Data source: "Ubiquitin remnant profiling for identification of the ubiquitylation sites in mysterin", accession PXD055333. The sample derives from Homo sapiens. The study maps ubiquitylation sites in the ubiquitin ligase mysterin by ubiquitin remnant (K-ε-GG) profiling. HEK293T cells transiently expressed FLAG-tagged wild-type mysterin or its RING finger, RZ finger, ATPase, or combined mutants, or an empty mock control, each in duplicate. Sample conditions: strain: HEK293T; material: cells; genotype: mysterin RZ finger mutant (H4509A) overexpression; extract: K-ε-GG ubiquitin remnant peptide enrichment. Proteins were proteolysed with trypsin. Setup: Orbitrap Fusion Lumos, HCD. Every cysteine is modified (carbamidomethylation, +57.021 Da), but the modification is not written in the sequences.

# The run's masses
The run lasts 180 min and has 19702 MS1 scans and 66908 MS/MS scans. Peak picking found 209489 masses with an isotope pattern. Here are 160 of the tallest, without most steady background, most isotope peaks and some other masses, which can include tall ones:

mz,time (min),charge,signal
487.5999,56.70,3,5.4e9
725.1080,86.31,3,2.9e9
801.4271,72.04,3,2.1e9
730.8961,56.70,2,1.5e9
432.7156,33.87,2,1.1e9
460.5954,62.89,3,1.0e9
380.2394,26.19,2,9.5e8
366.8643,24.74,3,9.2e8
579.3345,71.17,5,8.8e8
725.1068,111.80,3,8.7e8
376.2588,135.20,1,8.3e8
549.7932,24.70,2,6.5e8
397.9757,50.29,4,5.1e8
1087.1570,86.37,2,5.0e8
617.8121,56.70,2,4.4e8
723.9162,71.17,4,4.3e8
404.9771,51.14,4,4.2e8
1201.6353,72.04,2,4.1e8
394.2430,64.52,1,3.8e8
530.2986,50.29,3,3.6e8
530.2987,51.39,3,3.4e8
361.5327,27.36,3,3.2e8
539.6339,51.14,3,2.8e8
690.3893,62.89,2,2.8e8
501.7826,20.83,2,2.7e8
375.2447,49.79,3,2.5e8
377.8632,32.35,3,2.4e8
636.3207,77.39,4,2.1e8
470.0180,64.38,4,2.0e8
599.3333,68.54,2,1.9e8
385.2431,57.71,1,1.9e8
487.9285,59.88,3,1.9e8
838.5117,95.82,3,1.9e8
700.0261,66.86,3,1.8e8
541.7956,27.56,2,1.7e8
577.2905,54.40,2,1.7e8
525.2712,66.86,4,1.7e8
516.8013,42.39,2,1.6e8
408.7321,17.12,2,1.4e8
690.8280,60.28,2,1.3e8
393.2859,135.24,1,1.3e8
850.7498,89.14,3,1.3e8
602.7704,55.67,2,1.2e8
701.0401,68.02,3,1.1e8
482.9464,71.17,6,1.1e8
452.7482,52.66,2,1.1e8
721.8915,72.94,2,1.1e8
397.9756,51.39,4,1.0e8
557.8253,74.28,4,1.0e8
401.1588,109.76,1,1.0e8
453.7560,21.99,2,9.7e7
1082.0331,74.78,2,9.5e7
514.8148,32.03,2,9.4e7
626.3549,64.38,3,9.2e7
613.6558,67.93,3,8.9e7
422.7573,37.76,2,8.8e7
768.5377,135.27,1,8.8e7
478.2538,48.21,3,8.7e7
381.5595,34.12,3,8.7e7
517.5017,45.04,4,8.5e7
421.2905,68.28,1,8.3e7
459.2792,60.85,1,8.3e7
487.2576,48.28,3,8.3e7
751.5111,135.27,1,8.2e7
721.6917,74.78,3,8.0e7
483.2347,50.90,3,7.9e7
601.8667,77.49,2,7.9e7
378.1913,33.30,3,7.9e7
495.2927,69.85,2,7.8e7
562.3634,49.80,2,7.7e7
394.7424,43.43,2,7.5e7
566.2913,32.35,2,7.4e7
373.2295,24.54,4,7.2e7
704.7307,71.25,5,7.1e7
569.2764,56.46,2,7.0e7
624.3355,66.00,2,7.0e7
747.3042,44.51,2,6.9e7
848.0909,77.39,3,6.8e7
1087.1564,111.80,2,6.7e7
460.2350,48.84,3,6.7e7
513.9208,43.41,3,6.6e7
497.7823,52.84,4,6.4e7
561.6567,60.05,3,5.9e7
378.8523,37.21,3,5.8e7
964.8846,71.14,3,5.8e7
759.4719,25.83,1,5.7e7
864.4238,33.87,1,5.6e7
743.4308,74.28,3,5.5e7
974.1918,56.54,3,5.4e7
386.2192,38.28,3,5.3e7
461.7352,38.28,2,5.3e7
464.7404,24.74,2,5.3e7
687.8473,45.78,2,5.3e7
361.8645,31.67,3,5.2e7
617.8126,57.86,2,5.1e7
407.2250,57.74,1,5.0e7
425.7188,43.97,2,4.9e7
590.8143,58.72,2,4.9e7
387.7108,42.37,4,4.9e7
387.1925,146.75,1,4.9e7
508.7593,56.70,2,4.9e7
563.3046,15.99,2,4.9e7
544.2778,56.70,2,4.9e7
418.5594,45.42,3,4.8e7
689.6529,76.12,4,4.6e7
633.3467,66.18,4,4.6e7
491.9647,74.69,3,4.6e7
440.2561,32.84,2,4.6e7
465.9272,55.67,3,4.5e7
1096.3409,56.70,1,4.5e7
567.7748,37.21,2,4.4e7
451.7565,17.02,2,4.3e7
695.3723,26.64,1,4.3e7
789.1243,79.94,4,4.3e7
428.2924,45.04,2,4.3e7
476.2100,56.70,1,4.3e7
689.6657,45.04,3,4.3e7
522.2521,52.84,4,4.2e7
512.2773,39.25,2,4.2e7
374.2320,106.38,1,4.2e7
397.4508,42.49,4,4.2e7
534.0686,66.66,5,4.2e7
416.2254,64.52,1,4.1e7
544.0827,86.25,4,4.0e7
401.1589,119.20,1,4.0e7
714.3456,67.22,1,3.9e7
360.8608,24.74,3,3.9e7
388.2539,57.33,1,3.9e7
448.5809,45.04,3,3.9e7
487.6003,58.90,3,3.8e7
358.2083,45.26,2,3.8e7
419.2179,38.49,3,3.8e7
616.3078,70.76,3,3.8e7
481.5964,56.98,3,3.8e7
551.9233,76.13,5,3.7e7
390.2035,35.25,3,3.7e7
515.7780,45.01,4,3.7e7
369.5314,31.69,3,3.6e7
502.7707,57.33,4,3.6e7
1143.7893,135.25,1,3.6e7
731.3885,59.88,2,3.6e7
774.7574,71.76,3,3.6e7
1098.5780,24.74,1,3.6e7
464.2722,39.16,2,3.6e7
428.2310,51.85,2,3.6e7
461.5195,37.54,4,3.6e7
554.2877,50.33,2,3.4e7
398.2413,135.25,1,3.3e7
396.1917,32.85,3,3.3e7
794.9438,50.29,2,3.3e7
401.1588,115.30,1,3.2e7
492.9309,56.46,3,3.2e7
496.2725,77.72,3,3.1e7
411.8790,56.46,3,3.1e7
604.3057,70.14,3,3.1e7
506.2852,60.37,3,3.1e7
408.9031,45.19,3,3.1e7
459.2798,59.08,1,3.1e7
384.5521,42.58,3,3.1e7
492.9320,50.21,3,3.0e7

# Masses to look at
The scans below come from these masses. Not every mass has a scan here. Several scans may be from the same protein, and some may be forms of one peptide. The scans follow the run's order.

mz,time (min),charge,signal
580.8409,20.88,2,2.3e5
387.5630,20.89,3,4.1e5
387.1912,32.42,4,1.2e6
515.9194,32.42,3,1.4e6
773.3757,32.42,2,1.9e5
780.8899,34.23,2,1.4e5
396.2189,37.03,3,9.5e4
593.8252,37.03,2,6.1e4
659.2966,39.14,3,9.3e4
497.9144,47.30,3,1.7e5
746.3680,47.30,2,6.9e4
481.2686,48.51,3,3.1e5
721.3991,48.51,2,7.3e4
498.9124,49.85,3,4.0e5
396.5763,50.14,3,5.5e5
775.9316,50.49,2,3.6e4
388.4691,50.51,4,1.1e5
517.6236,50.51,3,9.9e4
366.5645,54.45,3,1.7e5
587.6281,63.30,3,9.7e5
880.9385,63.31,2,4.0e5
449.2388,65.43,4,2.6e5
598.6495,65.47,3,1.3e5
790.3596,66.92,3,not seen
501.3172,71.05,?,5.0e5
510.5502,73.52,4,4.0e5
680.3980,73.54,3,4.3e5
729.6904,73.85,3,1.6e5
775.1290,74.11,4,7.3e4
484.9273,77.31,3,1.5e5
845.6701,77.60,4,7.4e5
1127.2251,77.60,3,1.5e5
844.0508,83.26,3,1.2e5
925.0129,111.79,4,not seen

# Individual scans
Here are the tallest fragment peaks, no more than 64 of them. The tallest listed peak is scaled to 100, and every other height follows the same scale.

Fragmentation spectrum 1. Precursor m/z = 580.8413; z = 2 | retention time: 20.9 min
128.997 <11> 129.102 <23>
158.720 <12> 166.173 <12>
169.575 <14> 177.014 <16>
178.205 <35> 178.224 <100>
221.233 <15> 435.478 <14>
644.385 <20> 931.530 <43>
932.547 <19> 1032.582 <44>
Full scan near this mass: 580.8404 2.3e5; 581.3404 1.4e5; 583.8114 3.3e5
Peak assignments:
1032.582	y8
931.530	y7
644.385	y4
Ranked matches:
1) KTSTVLK(gg)NR [90%]
From: Gem-associated protein 4 (GEMIN4, P57678)

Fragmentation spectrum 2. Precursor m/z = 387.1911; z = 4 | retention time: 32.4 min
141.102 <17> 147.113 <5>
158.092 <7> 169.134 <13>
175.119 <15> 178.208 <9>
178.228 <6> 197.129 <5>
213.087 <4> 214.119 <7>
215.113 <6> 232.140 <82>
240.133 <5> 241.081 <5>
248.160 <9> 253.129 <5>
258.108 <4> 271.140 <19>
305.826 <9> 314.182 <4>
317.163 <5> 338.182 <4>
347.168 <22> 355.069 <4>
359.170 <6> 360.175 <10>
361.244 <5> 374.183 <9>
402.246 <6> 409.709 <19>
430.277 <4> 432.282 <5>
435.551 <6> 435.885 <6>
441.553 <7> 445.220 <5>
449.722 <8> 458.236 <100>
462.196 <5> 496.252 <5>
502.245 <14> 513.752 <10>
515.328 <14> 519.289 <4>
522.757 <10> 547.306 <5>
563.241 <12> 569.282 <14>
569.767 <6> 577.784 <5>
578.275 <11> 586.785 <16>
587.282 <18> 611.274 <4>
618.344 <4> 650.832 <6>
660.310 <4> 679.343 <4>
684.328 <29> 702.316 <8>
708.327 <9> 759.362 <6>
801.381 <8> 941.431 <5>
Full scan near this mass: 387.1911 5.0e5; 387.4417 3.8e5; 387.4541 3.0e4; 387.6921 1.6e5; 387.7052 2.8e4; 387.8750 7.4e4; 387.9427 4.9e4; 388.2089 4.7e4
Peak assignments:
458.236	y8²⁺
232.140	y2
684.328	internal PVRTDD
347.168	y3
409.709	y7²⁺
587.282	y10²⁺ isotope
586.785	y10²⁺
175.119	y1
502.245	b3
169.134	internal PV-CO
563.241	y5
578.275	y10-NH3²⁺
513.752	y9-H2O²⁺
360.175	y6²⁺
522.757	y9²⁺
305.826	y8³⁺
374.183	b2
801.381	y7-NH3
449.722	y8-NH3²⁺
702.316	y6-NH3
158.092	y1-NH3
215.113	y2-NH3
197.129	internal PV
577.784	y10-H2O²⁺
462.196	y4
258.108	internal QE
Ranked matches:
1) MK(gg)QEPVRTDDGR [99%]
From: Rho-related GTP-binding protein RhoB (RHOB, P62745)

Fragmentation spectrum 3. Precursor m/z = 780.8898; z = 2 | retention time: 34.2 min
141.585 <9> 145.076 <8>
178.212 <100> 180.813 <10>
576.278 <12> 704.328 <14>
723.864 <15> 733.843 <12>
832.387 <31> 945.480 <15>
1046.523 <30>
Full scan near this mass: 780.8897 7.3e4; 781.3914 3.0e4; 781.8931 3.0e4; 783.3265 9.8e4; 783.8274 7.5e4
Peak assignments:
832.387	y7
1046.523	y9
945.480	y8
704.328	y6
576.278	y5
Ranked matches:
1) GAGSK(gg)TLQQNAESR [90%]
From: BAG family molecular chaperone regulator 2 (BAG2, O95816)

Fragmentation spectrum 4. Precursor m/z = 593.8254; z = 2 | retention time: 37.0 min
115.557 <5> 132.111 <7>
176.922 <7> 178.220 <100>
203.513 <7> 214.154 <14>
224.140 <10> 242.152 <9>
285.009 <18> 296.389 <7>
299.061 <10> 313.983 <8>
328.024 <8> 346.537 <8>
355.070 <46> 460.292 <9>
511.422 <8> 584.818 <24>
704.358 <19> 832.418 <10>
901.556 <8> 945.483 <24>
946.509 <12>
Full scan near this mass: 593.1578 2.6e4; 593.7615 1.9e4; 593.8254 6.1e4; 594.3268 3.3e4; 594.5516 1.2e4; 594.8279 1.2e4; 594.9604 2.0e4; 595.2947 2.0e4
Peak assignments:
945.483	y7
584.818	p-H2O²⁺
704.358	y5
214.154	a2
224.140	b2-H2O
832.418	y6
460.292	y3
242.152	b2
Ranked matches:
1) QLLQDEK(gg)AK [90%]
2) QLLQDEKAK(gg) [10%]
Too few site-determining ions to place the modification firmly.
From: Tax1-binding protein 1 (TAX1BP1, Q86VP1)

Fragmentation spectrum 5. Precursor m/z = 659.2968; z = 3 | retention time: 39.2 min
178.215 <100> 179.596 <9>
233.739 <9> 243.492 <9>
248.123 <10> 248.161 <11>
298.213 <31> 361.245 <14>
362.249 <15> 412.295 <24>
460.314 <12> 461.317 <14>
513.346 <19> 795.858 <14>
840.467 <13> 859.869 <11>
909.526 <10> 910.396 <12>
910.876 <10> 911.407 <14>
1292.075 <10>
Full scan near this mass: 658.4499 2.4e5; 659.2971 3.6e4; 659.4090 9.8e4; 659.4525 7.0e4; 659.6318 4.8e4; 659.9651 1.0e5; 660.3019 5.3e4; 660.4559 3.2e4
Peak assignments:
840.467	y6
910.396	y13²⁺
859.869	y12²⁺
Ranked matches:
1) GVTECYECHPK(gg)PTQR [60%]
2) something unlisted [40%]
From: SUMO-activating enzyme subunit 2 (UBA2, Q9UBT2), if the peptide is right

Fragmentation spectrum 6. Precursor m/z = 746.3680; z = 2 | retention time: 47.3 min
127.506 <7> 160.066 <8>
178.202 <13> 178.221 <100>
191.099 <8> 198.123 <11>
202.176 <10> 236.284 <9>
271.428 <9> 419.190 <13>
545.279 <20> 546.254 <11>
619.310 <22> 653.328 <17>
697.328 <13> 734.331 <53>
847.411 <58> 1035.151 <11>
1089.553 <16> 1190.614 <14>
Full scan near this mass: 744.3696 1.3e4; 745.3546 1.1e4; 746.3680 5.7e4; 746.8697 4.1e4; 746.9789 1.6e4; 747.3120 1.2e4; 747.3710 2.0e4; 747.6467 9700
Peak assignments:
847.411	y7
734.331	y6
619.310	y5
545.279	y8²⁺
653.328	y10²⁺
1089.553	y8
1190.614	y9
419.190	y3
546.254	internal SDTK(gg)
Ranked matches:
1) VSDTK(gg)IDSIEDR [99%]
From: FAS-associated death domain protein (FADD, Q13158)

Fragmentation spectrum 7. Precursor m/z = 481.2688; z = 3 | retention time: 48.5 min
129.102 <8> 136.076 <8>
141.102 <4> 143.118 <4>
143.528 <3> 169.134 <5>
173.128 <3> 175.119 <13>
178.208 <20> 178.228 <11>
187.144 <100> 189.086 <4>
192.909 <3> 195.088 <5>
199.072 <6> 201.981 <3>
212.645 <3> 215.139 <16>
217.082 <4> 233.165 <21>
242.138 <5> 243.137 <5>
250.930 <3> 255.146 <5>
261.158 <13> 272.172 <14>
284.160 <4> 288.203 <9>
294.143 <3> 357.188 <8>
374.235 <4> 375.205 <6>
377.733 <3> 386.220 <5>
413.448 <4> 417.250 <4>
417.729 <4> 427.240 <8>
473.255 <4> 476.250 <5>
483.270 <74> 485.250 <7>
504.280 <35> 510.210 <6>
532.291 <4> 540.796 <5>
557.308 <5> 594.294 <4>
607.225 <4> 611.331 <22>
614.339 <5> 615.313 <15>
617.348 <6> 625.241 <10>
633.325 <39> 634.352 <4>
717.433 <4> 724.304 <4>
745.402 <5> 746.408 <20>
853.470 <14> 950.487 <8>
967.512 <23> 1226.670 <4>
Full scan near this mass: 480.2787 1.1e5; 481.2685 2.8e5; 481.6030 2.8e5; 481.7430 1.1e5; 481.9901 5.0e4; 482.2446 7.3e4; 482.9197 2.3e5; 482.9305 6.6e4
Peak assignments:
187.144	a2
483.270	y4
967.512	y7
611.331	y5
215.139	b2
853.470	y6
272.172	y2
175.119	y1
357.188	internal NK(gg)
427.240	y6²⁺
950.487	y7-NH3
485.250	internal NK(gg)Q
375.205	internal FLN
617.348	internal FLNK(gg)
242.138	y4²⁺
614.339	y9²⁺
255.146	y2-NH3
540.796	y8²⁺
386.220	y3
634.352	b10²⁺
594.294	y5-NH3
532.291	y8-NH3²⁺
Ranked matches:
1) TIFLNK(gg)QPNPR [99%]
From: SUMO-activating enzyme subunit 2 (UBA2, Q9UBT2)

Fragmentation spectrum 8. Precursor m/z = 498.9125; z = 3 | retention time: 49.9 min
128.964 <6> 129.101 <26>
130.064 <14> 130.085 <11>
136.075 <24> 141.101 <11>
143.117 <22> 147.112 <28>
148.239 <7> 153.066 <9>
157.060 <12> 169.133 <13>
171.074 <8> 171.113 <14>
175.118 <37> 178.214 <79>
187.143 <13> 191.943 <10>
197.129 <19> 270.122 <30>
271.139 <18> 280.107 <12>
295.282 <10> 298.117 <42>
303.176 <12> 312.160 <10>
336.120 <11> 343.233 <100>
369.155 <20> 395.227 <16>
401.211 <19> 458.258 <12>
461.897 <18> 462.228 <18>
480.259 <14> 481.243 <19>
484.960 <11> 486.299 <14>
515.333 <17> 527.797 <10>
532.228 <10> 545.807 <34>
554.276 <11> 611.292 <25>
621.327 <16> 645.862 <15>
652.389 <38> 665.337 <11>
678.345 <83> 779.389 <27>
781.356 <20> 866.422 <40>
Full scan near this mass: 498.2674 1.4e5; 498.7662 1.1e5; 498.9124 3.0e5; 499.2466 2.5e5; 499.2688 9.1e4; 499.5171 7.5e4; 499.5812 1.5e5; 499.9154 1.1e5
Peak assignments:
343.233	y3
678.345	y6
298.117	b2-H2O
866.422	y8
147.112	y1
779.389	y7
129.101	y1-H2O
611.292	b4-H2O
136.075	immonium Y
369.155	b3-H2O
401.211	internal AK(gg)S
621.327	y5
458.258	y4
336.120	internal GYD
130.085	y1-NH3
Ranked matches:
1) EWAK(gg)STGYDPVK [99%]
From: SUMO-activating enzyme subunit 2 (UBA2, Q9UBT2)

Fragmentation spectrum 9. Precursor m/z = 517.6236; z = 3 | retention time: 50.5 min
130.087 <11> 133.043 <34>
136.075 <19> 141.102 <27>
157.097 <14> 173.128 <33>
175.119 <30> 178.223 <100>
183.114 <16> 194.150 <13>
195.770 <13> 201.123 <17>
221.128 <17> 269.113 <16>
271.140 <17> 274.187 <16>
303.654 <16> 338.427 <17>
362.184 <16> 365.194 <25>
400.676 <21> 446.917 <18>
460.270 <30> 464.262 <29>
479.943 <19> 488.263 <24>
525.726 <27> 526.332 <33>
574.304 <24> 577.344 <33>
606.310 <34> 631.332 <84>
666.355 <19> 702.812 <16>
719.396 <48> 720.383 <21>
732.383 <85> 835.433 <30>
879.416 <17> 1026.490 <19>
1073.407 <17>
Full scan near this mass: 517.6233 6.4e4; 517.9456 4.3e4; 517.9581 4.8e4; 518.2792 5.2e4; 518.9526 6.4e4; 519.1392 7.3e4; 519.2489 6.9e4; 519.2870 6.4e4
Peak assignments:
732.383	y6
631.332	y5
577.344	b6
526.332	internal AVLK(gg)
175.119	y1
460.270	y3
464.262	b5
365.194	b4
574.304	y4
274.187	y2
157.097	b2
Ranked matches:
1) GVHAVLK(gg)TGNWVR [99%]
From: E3 ubiquitin-protein ligase UBR5 (UBR5, O95071)

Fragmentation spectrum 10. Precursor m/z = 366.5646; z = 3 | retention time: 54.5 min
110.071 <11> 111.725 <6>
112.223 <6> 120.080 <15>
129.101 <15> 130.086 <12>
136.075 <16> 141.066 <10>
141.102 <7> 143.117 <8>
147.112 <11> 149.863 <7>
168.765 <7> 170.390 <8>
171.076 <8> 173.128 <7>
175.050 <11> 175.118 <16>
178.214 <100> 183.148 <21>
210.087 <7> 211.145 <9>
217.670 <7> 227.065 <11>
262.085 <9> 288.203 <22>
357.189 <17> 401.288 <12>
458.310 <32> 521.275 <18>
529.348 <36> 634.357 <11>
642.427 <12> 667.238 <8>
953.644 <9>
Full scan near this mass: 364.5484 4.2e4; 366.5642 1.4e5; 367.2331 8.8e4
Peak assignments:
529.348	y5
458.310	y4
288.203	y2
357.189	b2
175.118	y1
642.427	y6
401.288	y3
Ranked matches:
1) NK(gg)VLAGILR [99%]
From: Gem-associated protein 4 (GEMIN4, P57678)

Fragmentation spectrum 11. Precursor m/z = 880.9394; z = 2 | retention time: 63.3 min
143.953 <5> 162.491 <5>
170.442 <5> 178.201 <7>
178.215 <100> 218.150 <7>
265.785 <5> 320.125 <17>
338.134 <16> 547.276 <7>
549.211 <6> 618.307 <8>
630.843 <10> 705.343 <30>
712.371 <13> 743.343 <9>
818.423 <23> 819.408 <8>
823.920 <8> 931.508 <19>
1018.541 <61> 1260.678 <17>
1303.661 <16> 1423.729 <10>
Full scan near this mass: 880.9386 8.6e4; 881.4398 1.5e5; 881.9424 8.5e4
Peak assignments:
1018.541	y10
705.343	y7
818.423	y8
931.508	y9
1260.678	y11
320.125	b3-H2O
338.134	b3
712.371	y12²⁺
630.843	y11²⁺
1423.729	y12
743.343	b5
618.307	y6
547.276	y5
218.150	y2
Ranked matches:
1) SSYYK(gg)SLLSAEEAAK [99%]
From: Staphylococcal nuclease domain-containing protein 1 (SND1, Q7KZF4)

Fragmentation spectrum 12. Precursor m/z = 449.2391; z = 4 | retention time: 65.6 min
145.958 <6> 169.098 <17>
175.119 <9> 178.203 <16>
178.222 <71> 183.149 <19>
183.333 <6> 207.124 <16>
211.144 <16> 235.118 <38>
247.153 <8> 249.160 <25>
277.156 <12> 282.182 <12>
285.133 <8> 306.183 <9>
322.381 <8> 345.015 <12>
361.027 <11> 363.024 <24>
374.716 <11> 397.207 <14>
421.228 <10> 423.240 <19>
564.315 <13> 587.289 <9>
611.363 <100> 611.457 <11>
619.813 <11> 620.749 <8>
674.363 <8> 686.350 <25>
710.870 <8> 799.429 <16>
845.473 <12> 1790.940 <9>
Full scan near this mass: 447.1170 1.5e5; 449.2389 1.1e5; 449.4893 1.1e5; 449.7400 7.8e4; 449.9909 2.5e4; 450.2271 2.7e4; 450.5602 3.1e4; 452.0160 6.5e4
Peak assignments:
611.363	y4
249.160	a2
423.240	y6²⁺
397.207	internal PALD
277.156	b2
282.182	internal LPA
845.473	y6
374.716	y5²⁺
306.183	y4²⁺
175.119	y1
710.870	y11²⁺
Ranked matches:
1) YLPALDEFPHPPK(gg)R [90%]
From: Gem-associated protein 4 (GEMIN4, P57678)

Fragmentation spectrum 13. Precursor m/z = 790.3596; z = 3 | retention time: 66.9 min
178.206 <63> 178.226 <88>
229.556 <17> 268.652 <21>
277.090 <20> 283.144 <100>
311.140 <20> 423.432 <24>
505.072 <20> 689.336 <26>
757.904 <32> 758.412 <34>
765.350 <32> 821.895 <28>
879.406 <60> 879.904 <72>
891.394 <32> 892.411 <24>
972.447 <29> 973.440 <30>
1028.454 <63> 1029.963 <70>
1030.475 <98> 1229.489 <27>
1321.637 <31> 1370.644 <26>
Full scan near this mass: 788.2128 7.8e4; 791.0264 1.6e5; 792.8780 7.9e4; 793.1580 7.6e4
Peak assignments:
283.144	a2
879.904	y13²⁺ isotope
1029.963	y16²⁺
1028.454	y8
879.406	y13²⁺
891.394	y7
765.350	y11²⁺
972.447	y15²⁺
821.895	y12²⁺
689.336	y5
311.140	b2
Ranked matches:
1) YFDSVDICK(gg)VHSDWQEAR [90%]
From: Calpain-15 (CAPN15, O75808)

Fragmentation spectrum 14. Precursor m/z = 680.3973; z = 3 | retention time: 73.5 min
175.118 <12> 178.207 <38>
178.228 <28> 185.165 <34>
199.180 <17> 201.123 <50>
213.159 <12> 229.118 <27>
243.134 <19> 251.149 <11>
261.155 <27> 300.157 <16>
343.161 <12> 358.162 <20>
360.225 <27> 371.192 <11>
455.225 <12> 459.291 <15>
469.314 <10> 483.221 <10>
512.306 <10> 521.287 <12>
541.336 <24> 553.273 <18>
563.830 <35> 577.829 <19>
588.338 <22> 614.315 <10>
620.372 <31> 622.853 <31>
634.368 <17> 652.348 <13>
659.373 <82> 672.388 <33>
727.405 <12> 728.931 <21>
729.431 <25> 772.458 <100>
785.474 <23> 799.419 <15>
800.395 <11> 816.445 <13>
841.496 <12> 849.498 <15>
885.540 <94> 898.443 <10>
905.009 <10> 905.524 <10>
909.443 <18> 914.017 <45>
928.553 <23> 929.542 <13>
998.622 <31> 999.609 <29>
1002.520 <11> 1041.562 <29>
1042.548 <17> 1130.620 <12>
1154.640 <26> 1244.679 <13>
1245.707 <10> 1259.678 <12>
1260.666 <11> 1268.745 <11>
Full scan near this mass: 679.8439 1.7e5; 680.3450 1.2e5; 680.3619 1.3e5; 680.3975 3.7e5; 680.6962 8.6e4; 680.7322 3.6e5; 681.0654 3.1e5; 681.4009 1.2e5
Peak assignments:
772.458	y7
885.540	y8
659.373	y6
998.622	y9
1041.562	b8
360.225	y3
261.155	y2
1154.640	b9
541.336	b5
588.338	y5
577.829	b9²⁺
634.368	b10²⁺
300.157	internal DAI
459.291	y4
799.419	b7
521.287	b8²⁺
469.314	internal K(gg)II
614.315	internal IEEK(gg)
Ranked matches:
1) LKDAIEEK(gg)IIIAEVVNK [99%]
From: Unconventional myosin-Ib (MYO1B, O43795)

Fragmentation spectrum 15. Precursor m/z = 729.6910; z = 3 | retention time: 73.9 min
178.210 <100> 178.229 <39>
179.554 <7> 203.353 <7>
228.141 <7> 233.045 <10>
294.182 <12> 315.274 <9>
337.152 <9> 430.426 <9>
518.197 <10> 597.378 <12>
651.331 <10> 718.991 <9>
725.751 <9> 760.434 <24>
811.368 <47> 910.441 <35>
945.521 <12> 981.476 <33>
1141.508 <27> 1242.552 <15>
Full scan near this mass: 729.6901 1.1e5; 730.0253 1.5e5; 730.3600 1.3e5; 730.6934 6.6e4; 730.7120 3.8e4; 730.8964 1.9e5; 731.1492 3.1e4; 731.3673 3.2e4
Peak assignments:
811.368	y6
910.441	y7
981.476	y8
1141.508	y9
760.434	b5
1242.552	y10
597.378	b4
294.182	y2
945.521	b7
518.197	internal CLED
651.331	y5
Ranked matches:
1) K(gg)LQLYGQTCAVCLEDFK [99%]
From: RING finger protein 122 (RNF122, Q9H9V4)

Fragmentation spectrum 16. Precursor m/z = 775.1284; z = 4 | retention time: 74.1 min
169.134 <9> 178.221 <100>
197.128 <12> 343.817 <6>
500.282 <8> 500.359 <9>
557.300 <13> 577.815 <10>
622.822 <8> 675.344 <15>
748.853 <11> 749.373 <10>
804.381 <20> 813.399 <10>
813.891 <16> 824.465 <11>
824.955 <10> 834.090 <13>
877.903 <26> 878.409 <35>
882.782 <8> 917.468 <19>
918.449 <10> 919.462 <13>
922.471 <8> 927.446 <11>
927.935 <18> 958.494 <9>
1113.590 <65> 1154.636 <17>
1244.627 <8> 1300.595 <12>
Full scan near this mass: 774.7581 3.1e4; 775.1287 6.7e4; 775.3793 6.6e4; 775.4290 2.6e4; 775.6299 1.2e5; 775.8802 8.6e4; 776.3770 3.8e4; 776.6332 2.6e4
Peak assignments:
1113.590	y8
878.409	b14²⁺ isotope
877.903	b14²⁺
804.381	y5
917.468	y6
675.344	y4
557.300	y8²⁺
197.128	internal PV
1300.595	b10
748.853	b12²⁺
927.446	b15²⁺
918.449	b15-H2O²⁺
813.399	b13²⁺
169.134	internal PV-CO
1244.627	y9
622.822	y9²⁺
Ranked matches:
1) EKVWAHYEEQPVEEVMPVLEEK(gg)ER [90%]
From: Staphylococcal nuclease domain-containing protein 1 (SND1, Q7KZF4)

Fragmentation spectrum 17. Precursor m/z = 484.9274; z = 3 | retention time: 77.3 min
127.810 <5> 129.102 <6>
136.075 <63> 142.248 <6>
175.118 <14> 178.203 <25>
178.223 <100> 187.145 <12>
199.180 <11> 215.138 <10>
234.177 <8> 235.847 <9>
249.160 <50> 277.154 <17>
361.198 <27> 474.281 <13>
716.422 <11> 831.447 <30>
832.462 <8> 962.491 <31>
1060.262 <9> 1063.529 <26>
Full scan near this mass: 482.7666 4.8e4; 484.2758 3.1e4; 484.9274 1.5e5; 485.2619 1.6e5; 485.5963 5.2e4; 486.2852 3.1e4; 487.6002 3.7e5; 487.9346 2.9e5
Peak assignments:
136.075	immonium Y
249.160	a2
962.491	y6
831.447	y5
361.198	y2
1063.529	y7
277.154	b2
175.118	y1
474.281	y3
187.145	internal LT-CO
716.422	y4
215.138	internal LT
Ranked matches:
1) YLLTMDK(gg)LWR [99%]
From: SUMO-activating enzyme subunit 2 (UBA2, Q9UBT2)

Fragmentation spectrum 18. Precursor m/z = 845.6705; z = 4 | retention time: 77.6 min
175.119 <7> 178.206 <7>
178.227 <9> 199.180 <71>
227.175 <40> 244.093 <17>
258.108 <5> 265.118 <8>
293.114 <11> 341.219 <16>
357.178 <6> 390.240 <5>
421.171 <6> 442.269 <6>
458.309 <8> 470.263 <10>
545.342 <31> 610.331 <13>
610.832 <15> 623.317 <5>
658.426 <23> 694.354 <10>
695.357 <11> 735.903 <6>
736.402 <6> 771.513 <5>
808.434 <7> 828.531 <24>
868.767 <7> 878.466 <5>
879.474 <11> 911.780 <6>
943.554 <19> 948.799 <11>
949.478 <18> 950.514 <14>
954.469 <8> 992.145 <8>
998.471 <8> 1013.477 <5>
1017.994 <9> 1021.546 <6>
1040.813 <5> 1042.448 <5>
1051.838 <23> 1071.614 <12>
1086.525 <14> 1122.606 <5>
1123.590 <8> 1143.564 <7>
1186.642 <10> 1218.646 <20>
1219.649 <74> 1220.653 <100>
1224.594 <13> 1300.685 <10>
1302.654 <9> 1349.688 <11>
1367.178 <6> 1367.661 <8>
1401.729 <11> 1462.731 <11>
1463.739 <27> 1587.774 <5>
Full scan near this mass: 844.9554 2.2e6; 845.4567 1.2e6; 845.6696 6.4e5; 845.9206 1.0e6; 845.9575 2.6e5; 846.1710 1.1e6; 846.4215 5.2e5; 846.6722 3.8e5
Peak assignments:
199.180	a2
227.175	b2
545.342	y5
828.531	y8
658.426	y6
1051.838	y27³⁺
943.554	y9
244.093	internal DQ
1086.525	y19²⁺
1224.594	y21²⁺
1071.614	y10
293.114	internal YE
1401.729	y13
1300.685	y12
1186.642	y11
1302.654	y23²⁺
1017.994	y18²⁺
954.469	y25³⁺
458.309	y4
265.118	internal YE-CO
868.767	y23³⁺
175.119	y1
1367.178	y24²⁺
911.780	y24³⁺
421.171	internal YEQ
390.240	b3
258.108	internal EQ
771.513	y7
Ranked matches:
1) IIYEQEGVYIHSSCGK(gg)TNDQDGLISGILR [99%]
From: TBC1 domain family member 15 (TBC1D15, Q8TC07)
Looks chimeric with: IINEPTAAAIAYGLDR (2+), giving b3 341.219, b4 470.263, y5 623.317, y6 694.354, y12 1218.646

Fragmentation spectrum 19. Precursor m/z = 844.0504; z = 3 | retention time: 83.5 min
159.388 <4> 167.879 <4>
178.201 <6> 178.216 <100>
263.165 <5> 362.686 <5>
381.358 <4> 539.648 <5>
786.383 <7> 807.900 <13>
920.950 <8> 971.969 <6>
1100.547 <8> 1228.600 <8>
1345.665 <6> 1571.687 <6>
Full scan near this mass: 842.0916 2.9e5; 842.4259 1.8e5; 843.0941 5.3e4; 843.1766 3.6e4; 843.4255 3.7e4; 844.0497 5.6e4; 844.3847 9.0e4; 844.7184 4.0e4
Peak assignments:
807.900	y13²⁺
920.950	y15²⁺
1228.600	y9
786.383	y6
Ranked matches:
1) EADGSETPEPFAAEAK(gg)FFTESR [60%]
2) something unlisted [40%]
From: Staphylococcal nuclease domain-containing protein 1 (SND1, Q7KZF4), if the peptide is right

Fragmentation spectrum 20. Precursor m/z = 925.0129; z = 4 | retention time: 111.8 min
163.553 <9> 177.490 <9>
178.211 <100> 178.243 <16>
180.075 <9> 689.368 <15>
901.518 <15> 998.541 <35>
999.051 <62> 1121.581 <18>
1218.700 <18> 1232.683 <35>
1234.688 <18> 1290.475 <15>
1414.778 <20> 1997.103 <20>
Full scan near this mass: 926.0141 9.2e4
Peak assignments:
999.051	y17²⁺ isotope
998.541	y17²⁺
1414.778	y12
1121.581	b12
1234.688	b13
689.368	y5
901.518	y7
Ranked matches:
1) GSGLLGSQPQPVIPASVIPEELISQAQVVLQGK(gg)SR [60%]
2) something unlisted [40%]
From: E3 ubiquitin-protein ligase UBR5 (UBR5, O95071), if the peptide is right

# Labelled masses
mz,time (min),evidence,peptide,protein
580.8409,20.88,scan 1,KTSTVLK(gg)NR,GEMIN4
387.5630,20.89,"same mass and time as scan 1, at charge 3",KTSTVLK(gg)NR,GEMIN4
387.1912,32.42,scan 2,MK(gg)QEPVRTDDGR,RHOB
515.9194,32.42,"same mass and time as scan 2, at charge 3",MK(gg)QEPVRTDDGR,RHOB
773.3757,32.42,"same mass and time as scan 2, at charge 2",MK(gg)QEPVRTDDGR,RHOB
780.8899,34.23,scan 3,GAGSK(gg)TLQQNAESR,BAG2
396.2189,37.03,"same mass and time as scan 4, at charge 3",QLLQDEK(gg)AK (site uncertain),TAX1BP1
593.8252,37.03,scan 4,QLLQDEK(gg)AK (site uncertain),TAX1BP1
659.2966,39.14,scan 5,GVTECYECHPK(gg)PTQR (uncertain),"UBA2, if the peptide is right"
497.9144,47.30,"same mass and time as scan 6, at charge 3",VSDTK(gg)IDSIEDR,FADD
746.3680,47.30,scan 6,VSDTK(gg)IDSIEDR,FADD
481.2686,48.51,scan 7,TIFLNK(gg)QPNPR,UBA2
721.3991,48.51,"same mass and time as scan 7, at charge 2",TIFLNK(gg)QPNPR,UBA2
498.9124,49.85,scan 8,EWAK(gg)STGYDPVK,UBA2
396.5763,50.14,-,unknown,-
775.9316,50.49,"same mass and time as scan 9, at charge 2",GVHAVLK(gg)TGNWVR,UBR5
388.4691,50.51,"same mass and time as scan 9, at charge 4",GVHAVLK(gg)TGNWVR,UBR5
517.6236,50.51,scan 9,GVHAVLK(gg)TGNWVR,UBR5
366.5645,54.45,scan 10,NK(gg)VLAGILR,GEMIN4
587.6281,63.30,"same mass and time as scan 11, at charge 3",SSYYK(gg)SLLSAEEAAK,SND1
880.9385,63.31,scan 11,SSYYK(gg)SLLSAEEAAK,SND1
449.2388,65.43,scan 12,YLPALDEFPHPPK(gg)R,GEMIN4
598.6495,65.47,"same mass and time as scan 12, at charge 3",YLPALDEFPHPPK(gg)R,GEMIN4
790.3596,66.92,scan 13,YFDSVDICK(gg)VHSDWQEAR,CAPN15
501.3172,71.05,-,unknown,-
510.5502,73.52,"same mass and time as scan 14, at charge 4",LKDAIEEK(gg)IIIAEVVNK,MYO1B
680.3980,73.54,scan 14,LKDAIEEK(gg)IIIAEVVNK,MYO1B
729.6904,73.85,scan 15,K(gg)LQLYGQTCAVCLEDFK,RNF122
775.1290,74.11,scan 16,EKVWAHYEEQPVEEVMPVLEEK(gg)ER,SND1
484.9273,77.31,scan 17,YLLTMDK(gg)LWR,UBA2
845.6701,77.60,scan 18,IIYEQEGVYIHSSCGK(gg)TNDQDGLISGILR,TBC1D15
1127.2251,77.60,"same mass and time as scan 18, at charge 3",IIYEQEGVYIHSSCGK(gg)TNDQDGLISGILR,TBC1D15
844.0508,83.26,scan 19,EADGSETPEPFAAEAK(gg)FFTESR (uncertain),"SND1, if the peptide is right"
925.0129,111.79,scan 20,GSGLLGSQPQPVIPASVIPEELISQAQVVLQGK(gg)SR (uncertain),"UBR5, if the peptide is right"

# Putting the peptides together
- Scans 1, 10 and 12: 3 peptides of Gem-associated protein 4 (GEMIN4, P57678). These scans cover residues 189-202, 389-397 and 496-504 of its 1058 residues.
- Scans 7, 8 and 17: 3 peptides of SUMO-activating enzyme subunit 2 (UBA2, Q9UBT2). These scans cover residues 242-253, 265-274 and 415-425 of its 640 residues. Scan 5 may belong here too.
- Scans 11 and 16: 2 peptides of Staphylococcal nuclease domain-containing protein 1 (SND1, Q7KZF4). These scans cover residues 637-651 and 655-678 of its 910 residues. Scan 19 may belong here too.